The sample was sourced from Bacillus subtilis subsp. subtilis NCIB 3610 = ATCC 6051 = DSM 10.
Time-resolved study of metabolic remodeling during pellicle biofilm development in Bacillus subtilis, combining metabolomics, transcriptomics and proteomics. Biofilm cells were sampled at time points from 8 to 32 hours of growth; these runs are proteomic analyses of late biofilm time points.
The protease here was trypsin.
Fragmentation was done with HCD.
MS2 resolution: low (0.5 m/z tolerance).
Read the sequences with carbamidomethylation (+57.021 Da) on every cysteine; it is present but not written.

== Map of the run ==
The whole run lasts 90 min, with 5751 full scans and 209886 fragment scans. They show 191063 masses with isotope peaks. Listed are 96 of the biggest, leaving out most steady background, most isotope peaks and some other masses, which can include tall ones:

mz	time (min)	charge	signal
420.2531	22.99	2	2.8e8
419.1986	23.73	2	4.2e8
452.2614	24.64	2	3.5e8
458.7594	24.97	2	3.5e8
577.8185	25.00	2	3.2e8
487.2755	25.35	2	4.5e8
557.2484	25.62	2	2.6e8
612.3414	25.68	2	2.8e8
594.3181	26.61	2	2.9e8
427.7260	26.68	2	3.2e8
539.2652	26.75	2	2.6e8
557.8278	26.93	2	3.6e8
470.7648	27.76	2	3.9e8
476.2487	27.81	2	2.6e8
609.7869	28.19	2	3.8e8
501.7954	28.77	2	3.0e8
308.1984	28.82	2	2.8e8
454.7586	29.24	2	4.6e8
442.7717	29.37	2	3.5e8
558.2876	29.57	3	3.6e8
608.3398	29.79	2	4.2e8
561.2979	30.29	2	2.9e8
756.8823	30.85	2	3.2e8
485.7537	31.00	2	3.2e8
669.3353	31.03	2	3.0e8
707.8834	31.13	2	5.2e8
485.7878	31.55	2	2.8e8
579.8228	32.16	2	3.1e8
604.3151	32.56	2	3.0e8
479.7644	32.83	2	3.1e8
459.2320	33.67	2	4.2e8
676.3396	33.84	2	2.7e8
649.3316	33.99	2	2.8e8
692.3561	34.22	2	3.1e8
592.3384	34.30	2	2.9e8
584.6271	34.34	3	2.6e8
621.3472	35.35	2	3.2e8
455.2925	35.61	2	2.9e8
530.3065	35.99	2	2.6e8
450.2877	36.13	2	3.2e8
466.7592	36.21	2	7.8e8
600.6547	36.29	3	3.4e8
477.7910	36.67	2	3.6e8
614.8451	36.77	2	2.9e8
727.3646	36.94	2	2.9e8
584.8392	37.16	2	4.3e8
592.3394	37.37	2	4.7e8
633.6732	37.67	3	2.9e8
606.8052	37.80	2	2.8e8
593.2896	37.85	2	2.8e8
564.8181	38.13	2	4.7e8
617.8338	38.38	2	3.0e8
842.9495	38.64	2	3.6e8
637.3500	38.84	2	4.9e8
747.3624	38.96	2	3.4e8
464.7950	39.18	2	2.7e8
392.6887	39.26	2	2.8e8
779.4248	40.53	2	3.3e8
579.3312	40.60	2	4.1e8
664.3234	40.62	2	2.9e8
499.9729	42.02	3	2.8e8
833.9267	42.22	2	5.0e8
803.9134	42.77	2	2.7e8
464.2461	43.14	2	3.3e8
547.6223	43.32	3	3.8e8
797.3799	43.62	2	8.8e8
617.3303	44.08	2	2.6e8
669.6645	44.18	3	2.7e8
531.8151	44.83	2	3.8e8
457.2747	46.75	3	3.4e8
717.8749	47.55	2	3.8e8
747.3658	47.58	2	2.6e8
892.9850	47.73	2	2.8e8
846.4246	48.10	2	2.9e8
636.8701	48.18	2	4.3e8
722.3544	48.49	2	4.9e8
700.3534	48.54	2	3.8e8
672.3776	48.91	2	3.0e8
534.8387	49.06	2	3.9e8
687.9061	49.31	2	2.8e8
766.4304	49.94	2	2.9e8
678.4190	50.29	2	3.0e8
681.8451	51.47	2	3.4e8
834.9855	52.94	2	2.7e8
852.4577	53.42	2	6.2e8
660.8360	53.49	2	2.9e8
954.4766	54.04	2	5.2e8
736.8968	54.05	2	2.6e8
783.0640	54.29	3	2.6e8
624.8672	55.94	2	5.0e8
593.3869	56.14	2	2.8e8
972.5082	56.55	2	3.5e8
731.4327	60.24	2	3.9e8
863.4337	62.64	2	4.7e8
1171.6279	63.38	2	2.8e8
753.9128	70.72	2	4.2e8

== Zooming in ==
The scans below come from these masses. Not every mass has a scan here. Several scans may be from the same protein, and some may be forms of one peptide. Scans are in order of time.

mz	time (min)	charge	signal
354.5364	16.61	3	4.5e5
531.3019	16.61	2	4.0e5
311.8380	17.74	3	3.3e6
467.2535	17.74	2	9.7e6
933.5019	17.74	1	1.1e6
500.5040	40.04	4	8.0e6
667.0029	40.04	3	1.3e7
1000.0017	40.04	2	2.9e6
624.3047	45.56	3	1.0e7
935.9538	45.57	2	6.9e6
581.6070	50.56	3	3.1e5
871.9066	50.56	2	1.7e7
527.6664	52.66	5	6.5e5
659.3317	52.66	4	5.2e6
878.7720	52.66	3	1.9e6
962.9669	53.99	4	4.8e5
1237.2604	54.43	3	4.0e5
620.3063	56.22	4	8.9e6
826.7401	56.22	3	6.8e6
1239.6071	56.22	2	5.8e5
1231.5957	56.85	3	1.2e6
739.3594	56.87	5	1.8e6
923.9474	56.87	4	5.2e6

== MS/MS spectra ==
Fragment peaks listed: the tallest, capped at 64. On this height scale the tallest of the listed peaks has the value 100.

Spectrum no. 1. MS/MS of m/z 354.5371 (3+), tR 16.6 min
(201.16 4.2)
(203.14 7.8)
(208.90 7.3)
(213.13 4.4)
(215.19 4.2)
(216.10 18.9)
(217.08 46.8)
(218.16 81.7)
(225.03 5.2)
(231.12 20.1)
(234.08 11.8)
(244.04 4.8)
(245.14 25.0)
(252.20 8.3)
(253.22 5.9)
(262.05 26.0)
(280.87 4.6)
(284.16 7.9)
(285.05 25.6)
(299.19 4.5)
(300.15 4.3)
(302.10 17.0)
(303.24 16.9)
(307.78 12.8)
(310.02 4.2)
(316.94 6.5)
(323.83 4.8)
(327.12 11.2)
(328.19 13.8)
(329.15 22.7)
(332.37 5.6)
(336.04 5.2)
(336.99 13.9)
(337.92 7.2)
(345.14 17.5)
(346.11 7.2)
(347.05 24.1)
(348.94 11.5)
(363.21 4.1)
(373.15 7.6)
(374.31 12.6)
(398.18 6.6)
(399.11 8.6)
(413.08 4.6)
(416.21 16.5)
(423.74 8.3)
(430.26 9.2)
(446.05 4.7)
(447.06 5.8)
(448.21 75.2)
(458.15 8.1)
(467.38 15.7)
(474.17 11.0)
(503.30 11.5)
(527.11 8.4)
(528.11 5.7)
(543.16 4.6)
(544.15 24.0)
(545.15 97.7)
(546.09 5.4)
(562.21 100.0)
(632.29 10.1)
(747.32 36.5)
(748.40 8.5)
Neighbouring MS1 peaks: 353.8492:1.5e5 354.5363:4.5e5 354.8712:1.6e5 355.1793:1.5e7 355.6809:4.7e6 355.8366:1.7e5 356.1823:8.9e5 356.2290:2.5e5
Peak assignments:
y6	747.32
b2	216.10
y3	416.21
y8^2	467.38
y6^2	374.31
y4	503.30
y5	632.29
b4	430.26
y6 M+1	748.40
y7^2	423.74
y4^2	252.20
b6^2	323.83
Candidate: KSVDESLKR
Posterior probability: 99%

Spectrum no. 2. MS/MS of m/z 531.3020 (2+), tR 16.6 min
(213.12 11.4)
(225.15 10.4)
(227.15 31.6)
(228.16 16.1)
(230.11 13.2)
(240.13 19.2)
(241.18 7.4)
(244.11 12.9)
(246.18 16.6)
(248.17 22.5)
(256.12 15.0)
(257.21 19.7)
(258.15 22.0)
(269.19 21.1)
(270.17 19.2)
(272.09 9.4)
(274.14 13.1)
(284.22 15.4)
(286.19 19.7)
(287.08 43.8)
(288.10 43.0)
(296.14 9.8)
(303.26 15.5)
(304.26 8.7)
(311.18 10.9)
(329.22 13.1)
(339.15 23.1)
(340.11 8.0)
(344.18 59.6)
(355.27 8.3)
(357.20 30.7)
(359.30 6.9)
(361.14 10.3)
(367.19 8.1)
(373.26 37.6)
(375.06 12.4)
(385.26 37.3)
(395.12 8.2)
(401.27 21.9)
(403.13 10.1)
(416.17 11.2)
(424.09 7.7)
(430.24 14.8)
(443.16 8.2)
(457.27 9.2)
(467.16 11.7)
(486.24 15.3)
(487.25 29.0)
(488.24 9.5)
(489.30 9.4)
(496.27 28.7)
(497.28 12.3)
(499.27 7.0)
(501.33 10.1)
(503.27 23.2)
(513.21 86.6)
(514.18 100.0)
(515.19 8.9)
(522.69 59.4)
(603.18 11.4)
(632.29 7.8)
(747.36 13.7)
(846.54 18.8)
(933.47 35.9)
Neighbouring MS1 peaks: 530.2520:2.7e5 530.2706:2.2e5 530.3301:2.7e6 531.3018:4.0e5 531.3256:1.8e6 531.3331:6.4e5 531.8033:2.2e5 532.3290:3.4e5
The same neutral mass as scan 1, in a different charge state and at about the same time. Shared peaks include that scan's b4, y3, y4, y5, y6 and y7^2.
Peak assignments:
precursor-18^2	522.69
a3	287.08
y8	933.47
y4	503.27
y2-17	286.19
y7	846.54
y2	303.26
y4-17	486.24
b4	430.24
y6	747.36
y3	416.17
y5	632.29
y7^2	424.09
Candidate: KSVDESLKR
Posterior probability: 99%

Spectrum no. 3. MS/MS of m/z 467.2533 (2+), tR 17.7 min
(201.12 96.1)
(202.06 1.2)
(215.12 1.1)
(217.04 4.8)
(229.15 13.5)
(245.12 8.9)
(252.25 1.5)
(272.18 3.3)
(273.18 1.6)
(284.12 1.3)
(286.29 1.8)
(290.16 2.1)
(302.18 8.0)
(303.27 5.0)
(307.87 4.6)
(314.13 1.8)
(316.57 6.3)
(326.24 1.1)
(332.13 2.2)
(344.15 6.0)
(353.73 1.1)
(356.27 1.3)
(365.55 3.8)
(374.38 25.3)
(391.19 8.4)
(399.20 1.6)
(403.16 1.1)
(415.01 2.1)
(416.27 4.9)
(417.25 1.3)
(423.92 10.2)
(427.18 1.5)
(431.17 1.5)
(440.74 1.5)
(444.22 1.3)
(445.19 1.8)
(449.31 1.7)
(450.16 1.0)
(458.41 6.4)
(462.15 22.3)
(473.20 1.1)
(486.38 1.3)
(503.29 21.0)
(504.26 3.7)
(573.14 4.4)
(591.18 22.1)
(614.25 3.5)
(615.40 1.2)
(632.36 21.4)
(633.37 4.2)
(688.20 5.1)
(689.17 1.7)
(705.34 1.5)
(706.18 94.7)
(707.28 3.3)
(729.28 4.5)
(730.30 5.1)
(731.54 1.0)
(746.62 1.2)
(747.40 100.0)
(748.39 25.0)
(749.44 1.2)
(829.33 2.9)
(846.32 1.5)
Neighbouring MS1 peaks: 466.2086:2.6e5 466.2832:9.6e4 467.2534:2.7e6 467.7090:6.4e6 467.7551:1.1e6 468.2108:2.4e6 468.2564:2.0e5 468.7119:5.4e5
Against scan 2, the neutral mass is about 128.10 Da lighter. Recurring here: scan 2's y3, y4, y5, y6 and y7^2. Moved by the same mass: scan 2's b4 to 302.18 (b3 here).
Peak assignments:
y6	747.40
y6^2	374.38
y6 M+1	748.39
y5	632.36
y4	503.29
y7^2	423.92
b3	302.18
precursor-18^2	458.41
y6-17	730.30
y3	416.27
y5 M+1	633.37
y4 M+1	504.26
y3 M+1	417.25
Candidate: SVDESLKR
Posterior probability: 99%

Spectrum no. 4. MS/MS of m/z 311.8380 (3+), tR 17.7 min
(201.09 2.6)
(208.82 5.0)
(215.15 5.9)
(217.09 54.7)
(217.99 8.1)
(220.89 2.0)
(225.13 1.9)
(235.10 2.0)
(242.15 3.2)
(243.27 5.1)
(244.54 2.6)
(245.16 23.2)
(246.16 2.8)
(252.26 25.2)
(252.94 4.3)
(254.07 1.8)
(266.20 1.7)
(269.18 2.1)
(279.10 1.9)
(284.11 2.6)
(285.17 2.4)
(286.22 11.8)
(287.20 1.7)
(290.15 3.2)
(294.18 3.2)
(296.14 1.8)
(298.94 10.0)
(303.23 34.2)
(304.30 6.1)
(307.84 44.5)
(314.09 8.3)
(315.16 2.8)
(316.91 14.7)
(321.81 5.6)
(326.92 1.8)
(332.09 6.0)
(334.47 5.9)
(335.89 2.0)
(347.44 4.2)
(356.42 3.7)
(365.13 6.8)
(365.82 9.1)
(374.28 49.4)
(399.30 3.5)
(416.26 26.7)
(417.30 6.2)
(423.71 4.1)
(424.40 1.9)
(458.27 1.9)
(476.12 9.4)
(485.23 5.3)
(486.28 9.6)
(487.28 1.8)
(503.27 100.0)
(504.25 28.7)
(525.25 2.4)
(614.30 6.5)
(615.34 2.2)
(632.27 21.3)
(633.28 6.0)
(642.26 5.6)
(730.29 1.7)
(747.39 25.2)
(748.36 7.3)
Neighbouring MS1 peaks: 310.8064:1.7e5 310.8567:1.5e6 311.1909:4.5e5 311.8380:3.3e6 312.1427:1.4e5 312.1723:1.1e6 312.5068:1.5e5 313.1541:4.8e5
Same neutral mass as scan 3, in a different charge state and at about the same time. The peaks in common include that scan's y3, y4, y5, y6, y6^2 and y7^2.
Peak assignments:
y4	503.27
y6^2	374.28
y2	303.23
y4 M+1	504.25
y3	416.26
y4^2	252.26
y6	747.39
y5	632.27
y5^2	316.91
y2-17	286.22
y4-17	486.28
y6 M+1	748.36
y3 M+1	417.30
y5 M+1	633.28
y7^2	423.71
b3-18	284.11
y4-17 M+1	487.28
Candidate: SVDESLKR
Posterior probability: 99%

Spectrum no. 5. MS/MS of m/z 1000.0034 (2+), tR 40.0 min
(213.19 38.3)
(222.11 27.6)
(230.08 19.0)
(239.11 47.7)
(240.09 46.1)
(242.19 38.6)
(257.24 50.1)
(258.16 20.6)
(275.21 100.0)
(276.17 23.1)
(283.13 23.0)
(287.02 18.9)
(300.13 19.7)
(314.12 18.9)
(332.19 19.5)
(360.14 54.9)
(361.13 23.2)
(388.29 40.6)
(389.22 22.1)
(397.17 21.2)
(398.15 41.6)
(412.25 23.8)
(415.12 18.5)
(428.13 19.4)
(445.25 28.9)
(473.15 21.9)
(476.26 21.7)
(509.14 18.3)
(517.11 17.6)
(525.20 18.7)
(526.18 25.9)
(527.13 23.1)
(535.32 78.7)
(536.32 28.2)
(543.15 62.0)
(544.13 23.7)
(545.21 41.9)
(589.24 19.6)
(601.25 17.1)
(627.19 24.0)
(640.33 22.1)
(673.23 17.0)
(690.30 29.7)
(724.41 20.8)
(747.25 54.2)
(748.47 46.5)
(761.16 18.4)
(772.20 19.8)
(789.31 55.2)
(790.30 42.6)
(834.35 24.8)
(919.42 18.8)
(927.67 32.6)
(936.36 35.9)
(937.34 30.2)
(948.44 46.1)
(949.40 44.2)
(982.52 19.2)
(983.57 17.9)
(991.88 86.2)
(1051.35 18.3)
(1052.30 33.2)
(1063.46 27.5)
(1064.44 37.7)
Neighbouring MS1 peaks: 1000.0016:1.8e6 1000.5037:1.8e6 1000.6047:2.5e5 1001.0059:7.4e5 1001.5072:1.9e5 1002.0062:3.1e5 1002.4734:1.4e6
Peak assignments:
y2	275.21
y4	535.32
b5	543.15
b7	789.31
y6	747.25
b2 or y2-18	257.24
b2-18	239.11
y8	948.44
y3	388.29
b8	936.36
b6	690.30
y4 M+1	536.32
y9	1063.46
b5-17	526.18
y7	834.35
b5 M+1	544.13
b4	428.13
b3	314.12
b8-17	919.42
b5-18	525.20
b9	1051.35
b6-17	673.23
Candidate: KQGNDFVFDNSPDFLKK
Posterior probability: 99%

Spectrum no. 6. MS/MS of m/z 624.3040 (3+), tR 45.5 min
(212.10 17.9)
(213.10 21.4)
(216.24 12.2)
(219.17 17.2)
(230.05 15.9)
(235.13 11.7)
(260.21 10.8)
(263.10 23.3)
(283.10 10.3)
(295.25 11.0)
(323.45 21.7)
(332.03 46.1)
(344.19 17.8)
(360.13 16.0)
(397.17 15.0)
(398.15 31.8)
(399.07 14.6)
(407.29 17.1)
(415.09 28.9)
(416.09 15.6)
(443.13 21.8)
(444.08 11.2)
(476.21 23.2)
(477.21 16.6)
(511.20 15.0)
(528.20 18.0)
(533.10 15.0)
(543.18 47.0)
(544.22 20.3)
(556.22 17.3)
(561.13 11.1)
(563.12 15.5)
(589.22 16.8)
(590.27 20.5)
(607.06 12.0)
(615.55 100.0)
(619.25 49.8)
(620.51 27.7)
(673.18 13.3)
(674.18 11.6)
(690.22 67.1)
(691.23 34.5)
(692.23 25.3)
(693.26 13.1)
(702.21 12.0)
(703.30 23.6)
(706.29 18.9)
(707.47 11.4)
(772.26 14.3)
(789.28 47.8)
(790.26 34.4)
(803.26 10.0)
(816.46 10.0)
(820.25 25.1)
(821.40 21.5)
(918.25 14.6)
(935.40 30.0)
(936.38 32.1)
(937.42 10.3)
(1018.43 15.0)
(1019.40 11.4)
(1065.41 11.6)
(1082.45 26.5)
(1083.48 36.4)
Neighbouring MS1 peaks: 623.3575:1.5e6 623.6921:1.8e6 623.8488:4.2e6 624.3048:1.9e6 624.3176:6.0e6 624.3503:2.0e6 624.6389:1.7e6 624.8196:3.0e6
Relative to scan 5, this peptide measures about 128.10 Da lighter. The peaks in common include scan 5's b5, b6, b7 and b8. Shifted by that mass: scan 5's y3 to 260.21 (y2 here), y4 to 407.29 (y3 here), y6 to 619.25 (y5 here), y7 to 706.29 (y6 here), y8 to 820.25 (y7 here).
Peak assignments:
b6	690.22
y5	619.25
b7	789.28
b5	543.18
b6 M+1	691.23
b8	936.38
y8	935.40
y9	1082.45
y7	820.25
b5 M+1	544.22
y6	706.29
y3	407.29
b7-17	772.26
b6-17	673.18
y9-17	1065.41
y6 M+1	707.47
y2	260.21
b8 M+1	937.42
Candidate: KQGNDFVFDNSPDFLK
Posterior probability: 99%

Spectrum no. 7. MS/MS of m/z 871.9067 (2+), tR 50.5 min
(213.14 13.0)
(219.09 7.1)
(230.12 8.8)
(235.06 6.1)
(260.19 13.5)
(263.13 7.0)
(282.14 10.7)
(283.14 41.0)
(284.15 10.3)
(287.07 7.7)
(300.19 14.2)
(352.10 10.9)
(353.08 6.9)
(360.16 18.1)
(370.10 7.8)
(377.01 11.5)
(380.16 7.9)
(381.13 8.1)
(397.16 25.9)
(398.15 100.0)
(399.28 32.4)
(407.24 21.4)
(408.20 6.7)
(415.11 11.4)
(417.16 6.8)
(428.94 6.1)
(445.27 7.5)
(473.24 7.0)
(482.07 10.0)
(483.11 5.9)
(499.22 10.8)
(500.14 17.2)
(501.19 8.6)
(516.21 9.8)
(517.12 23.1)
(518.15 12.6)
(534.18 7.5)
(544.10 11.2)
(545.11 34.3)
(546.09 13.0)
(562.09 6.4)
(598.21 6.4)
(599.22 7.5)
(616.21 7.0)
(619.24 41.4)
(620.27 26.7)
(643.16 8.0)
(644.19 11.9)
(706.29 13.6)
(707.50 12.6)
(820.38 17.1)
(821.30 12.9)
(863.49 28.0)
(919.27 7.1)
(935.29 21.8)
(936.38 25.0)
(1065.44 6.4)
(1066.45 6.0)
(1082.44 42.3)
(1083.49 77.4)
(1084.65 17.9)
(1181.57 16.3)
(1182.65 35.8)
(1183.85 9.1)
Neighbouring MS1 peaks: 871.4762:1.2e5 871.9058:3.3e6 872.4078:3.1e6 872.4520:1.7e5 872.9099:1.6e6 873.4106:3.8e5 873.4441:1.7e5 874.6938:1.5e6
Relative to scan 6, the neutral mass is about 128.09 Da lighter. Recurring here: that scan's y2, y3, y5, y6, y7, y8 and y9. Moved by the same mass: scan 6's b5 to 415.11 (b4 here), b6 to 562.09 (b5 here).
Peak assignments:
b4-17	398.15
y9	1082.44
y5	619.24
b3-17	283.14
b5-17	545.11
b4-17 M+1	399.28
b4-18	397.16
y8	935.29
y3	407.24
y7	820.38
y10	1181.57
b3	300.19
y6	706.29
y2	260.19
b5-17 M+1	546.09
b6-17	644.19
b4	415.11
b5-18	544.10
b3-18	282.14
b6-18	643.16
a5	534.18
y3 M+1	408.20
y9-17	1065.44
b5	562.09
Candidate: QGNDFVFDNSPDFLK
Posterior probability: 99%

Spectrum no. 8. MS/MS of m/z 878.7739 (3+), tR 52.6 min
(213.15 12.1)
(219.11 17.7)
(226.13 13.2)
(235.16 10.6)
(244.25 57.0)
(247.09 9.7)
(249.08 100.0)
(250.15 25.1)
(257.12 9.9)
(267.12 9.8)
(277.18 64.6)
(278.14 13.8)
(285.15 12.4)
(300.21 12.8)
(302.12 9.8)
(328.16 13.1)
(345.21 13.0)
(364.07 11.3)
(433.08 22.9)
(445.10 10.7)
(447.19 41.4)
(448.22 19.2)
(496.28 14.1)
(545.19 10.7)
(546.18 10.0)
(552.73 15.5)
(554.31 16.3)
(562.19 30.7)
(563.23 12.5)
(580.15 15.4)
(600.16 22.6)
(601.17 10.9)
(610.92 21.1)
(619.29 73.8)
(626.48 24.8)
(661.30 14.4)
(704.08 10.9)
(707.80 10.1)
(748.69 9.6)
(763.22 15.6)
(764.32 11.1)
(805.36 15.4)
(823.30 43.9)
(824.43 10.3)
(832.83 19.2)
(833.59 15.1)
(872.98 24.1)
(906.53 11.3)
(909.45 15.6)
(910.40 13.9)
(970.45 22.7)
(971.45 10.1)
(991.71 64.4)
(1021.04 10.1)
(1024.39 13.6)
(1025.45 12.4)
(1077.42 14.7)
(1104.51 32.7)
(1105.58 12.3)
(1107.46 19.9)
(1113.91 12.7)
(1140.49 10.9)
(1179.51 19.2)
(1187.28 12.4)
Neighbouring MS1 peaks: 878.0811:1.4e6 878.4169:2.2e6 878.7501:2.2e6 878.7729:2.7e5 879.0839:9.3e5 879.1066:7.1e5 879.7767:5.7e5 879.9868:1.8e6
Peak assignments:
b8	991.71
y2	244.25
y7	823.30
b9	1104.51
b10^2	626.48
precursor-18^3	872.98
y8	970.45
b5	600.16
y10^2	610.92
y9	1107.46
b13^2	832.83
y9^2	554.31
b6	763.22
b9^2	552.73
y7-18	805.36
b17^2	1077.42
b8^2	496.28
y2-18	226.13
y3-17	328.16
y3	345.21
b9 M+1	1105.58
b14^2	906.53
b5 M+1	601.17
y7 M+1	824.43
b11^2	707.80
y8 M+1	971.45
Candidate: RLNTDYIDLFYIHFPDEHTPK
Posterior probability: 99%

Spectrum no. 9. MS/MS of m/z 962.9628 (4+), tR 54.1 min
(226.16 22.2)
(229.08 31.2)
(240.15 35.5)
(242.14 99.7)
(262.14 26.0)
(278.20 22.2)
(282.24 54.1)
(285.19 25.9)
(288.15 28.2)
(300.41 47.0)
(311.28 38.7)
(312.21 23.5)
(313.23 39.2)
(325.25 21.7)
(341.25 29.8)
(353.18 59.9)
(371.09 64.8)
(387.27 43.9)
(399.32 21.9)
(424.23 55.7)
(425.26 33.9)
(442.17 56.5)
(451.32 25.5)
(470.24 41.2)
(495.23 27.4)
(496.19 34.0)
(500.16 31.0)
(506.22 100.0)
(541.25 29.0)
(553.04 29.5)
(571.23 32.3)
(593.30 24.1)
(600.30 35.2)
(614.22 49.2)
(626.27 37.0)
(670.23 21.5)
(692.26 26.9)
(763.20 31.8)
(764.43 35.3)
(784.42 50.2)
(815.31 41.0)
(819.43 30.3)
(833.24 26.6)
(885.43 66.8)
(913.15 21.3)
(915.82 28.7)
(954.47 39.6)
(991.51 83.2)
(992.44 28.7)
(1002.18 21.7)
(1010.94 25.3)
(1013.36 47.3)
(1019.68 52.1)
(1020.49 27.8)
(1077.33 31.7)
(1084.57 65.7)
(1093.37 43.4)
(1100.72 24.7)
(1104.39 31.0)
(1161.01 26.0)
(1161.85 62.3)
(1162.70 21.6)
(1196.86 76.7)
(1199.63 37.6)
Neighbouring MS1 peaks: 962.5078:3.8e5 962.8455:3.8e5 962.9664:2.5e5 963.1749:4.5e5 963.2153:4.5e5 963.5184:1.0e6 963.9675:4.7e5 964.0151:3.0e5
Against scan 8, the neutral mass is about 1214.52 Da heavier. The peaks in common include that scan's b5, b6, b8, b8^2, b9^2, b10^2, b13^2 and b17^2. Shifted by that mass, divided by the ion's charge: scan 8's y9^2 to 1161.85 (y20^2 here).
Peak assignments:
a2	242.14
b8	991.51
y20^2	1161.85
y18^2	1019.68
y19^2	1093.37
b10^2	626.27
b12^2 or b18^3	764.43
b5	600.30
b8^2	496.19
b6	763.20
b17^2	1077.33
y7	819.43
b9^2	553.04
y23^3	915.82
b8 M+1	992.44
y9^2	495.23
b13^2	833.24
y2	278.20
Candidate: RLNTDYIDLFYIHFPDEHTPKDEAVNALNEMK
Posterior probability: 90%

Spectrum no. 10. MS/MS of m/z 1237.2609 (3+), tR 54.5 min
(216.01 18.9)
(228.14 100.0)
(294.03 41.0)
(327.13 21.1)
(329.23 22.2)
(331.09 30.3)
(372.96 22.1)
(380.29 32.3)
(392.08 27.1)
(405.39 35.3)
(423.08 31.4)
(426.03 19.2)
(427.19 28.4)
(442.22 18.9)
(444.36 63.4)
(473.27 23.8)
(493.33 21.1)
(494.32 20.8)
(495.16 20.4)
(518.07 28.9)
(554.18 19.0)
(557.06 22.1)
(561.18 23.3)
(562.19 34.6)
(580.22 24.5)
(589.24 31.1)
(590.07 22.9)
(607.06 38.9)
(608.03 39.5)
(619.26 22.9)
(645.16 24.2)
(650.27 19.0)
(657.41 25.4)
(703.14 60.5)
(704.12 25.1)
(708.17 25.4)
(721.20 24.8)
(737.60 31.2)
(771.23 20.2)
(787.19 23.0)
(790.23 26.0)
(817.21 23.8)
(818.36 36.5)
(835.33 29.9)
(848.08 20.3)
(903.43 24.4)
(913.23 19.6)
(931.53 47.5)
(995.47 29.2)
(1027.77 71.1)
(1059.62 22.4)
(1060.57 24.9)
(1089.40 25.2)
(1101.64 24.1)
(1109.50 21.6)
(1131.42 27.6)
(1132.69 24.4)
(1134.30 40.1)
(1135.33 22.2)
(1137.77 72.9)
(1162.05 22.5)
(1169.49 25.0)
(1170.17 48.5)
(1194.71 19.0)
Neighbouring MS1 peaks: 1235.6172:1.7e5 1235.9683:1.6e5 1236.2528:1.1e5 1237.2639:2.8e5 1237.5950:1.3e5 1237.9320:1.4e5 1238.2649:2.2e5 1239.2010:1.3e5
Peak assignments:
b2	228.14
y18^2	1027.77
b4	444.36
y2	294.03
y10	1134.30
b5	607.06
y3	423.08
b5-18	589.24
y7 or b7	835.33
b4-17	427.19
y27^3	1089.40
y20^2	1169.49
y6	721.20
b7-18 or y7-18	817.21
b3	329.23
y10 M+1	1135.33
b4-18	426.03
y5	650.27
Candidate: LNTDYIDLFYIHFPDEHTPKDEAVNALNEM[+15.9949]K at M+1
Posterior probability: 85%
Close rivals: another sequence or form (prob. 15%)

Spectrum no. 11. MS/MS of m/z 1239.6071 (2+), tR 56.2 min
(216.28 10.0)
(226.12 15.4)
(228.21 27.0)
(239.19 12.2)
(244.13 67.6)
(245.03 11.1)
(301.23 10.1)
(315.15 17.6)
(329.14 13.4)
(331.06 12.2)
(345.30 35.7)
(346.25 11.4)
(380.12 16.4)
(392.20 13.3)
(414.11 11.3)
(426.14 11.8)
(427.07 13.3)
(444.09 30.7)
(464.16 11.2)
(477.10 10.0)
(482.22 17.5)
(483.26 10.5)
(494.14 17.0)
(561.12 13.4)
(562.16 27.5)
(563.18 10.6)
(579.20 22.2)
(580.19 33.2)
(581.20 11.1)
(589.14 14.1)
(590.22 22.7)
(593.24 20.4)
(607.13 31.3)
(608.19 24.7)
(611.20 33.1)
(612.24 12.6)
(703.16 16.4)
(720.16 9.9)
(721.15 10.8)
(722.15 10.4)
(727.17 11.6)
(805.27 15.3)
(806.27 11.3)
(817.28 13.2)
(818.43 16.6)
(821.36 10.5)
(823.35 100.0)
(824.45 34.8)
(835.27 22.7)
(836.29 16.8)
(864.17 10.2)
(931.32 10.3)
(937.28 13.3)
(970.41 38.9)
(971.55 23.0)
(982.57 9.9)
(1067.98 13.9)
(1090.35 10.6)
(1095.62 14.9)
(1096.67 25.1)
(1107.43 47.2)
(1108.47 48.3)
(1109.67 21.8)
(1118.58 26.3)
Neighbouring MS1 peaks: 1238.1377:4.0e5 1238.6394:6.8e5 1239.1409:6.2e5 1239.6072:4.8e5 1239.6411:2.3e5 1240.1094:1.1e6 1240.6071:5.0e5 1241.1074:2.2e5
Against scan 8, this peptide measures about 156.10 Da lighter. Recurring here: scan 8's y2, y3, y7, y8 and y9. Shifted by that mass: that scan's b5 to 444.09 (b4 here), b6 to 607.13 (b5 here), b8 to 835.27 (b7 here).
Peak assignments:
y7	823.35
y2	244.13
y9	1107.43
y8	970.41
y3	345.30
y7 M+1	824.45
y5	611.20
b5	607.13
b4	444.09
b2	228.21
y8 M+1	971.55
b7	835.27
b5-17	590.22
a5	579.20
y5-18	593.24
y4	482.22
b7-17	818.43
b6-17	703.16
y2-18	226.12
y7-18	805.27
b9	1095.62
b5-18	589.14
b3	329.14
b4-17	427.07
b7-18	817.28
y5 M+1	612.24
b4-18	426.14
y4-18	464.16
y9-17	1090.35
b8-17	931.32
a3	301.23
b6	720.16
Candidate: LNTDYIDLFYIHFPDEHTPK
Posterior probability: 99%

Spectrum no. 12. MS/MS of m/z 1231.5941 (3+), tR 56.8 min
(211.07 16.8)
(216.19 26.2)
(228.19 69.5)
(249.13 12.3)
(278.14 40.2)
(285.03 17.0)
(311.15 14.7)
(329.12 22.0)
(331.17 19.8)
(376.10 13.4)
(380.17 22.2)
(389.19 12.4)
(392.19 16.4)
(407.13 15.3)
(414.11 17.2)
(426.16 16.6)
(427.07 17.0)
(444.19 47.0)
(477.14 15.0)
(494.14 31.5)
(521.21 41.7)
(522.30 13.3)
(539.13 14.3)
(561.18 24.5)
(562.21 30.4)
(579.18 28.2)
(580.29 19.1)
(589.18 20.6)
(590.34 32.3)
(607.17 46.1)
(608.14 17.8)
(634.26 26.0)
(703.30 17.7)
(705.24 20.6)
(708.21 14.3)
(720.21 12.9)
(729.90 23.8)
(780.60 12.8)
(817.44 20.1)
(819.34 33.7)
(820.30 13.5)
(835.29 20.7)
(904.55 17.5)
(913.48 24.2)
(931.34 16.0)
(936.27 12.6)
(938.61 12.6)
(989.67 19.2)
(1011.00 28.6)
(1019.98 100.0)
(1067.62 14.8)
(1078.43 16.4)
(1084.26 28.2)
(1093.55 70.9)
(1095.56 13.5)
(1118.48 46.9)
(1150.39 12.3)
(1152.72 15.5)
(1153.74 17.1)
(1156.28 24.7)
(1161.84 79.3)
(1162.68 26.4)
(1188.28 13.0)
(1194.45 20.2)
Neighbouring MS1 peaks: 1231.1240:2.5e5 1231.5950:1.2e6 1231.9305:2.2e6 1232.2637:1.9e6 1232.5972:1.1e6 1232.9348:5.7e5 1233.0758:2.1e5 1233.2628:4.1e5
Compared with scan 9, the neutral mass is about 156.06 Da lighter. The peaks in common include that scan's y2, y7, y18^2 and y20^2. Moved by the same mass: that scan's b5 to 444.19 (b4 here), b6 to 607.17 (b5 here), b8 to 835.29 (b7 here).
Peak assignments:
y18^2	1019.98
y20^2	1161.84
b2	228.19
b4	444.19
y10	1118.48
b5	607.17
y4	521.21
y2	278.14
y7	819.34
a5	579.18
y5	634.26
y16^2	913.48
y13^2	729.90
b3	329.12
b7	835.29
b5-18	589.18
y6	705.24
b5 M+1	608.14
b6-17	703.30
y16-18^2	904.55
b2-17	211.07
b4-18	426.16
b9-17	1078.43
b8-17	931.34
y3	407.13
b17^2	1067.62
b3-18	311.15
y7 M+1	820.30
b9	1095.56
y4 M+1	522.30
b6	720.21
Candidate: LNTDYIDLFYIHFPDEHTPKDEAVNALNEMK
Posterior probability: 99%

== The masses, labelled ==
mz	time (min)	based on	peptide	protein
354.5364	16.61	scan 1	KSVDESLKR	iolS
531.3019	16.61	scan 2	KSVDESLKR	iolS
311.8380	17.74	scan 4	SVDESLKR	iolS
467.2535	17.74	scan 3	SVDESLKR	iolS
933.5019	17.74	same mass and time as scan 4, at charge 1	SVDESLKR	iolS
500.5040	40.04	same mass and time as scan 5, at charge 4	KQGNDFVFDNSPDFLKK	iolS
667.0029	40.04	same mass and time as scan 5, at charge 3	KQGNDFVFDNSPDFLKK	iolS
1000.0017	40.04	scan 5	KQGNDFVFDNSPDFLKK	iolS
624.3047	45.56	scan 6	KQGNDFVFDNSPDFLK	iolS
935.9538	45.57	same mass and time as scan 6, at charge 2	KQGNDFVFDNSPDFLK	iolS
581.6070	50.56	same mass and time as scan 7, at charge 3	QGNDFVFDNSPDFLK	iolS
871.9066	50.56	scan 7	QGNDFVFDNSPDFLK	iolS
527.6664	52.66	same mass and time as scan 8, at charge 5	RLNTDYIDLFYIHFPDEHTPK	iolS
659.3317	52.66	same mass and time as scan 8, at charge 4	RLNTDYIDLFYIHFPDEHTPK	iolS
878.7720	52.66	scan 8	RLNTDYIDLFYIHFPDEHTPK	iolS
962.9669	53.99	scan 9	RLNTDYIDLFYIHFPDEHTPKDEAVNALNEMK	iolS
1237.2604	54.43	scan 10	LNTDYIDLFYIHFPDEHTPKDEAVNALNEM[+15.9949]K at M+1	iolS
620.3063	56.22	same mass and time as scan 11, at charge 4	LNTDYIDLFYIHFPDEHTPK	iolS
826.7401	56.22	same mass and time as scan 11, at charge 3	LNTDYIDLFYIHFPDEHTPK	iolS
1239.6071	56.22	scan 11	LNTDYIDLFYIHFPDEHTPK	iolS
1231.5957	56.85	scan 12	LNTDYIDLFYIHFPDEHTPKDEAVNALNEMK	iolS
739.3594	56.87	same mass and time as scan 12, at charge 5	LNTDYIDLFYIHFPDEHTPKDEAVNALNEMK	iolS
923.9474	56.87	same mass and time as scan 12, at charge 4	LNTDYIDLFYIHFPDEHTPKDEAVNALNEMK	iolS

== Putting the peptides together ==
- Scans 1, 2, 3, 4, 5, 6, 7, 8, 9, 10, 11 and 12: 9 peptides of Aldo-keto reductase IolS (iolS, P46336). These scans cover residues 89-144 of its 310 residues.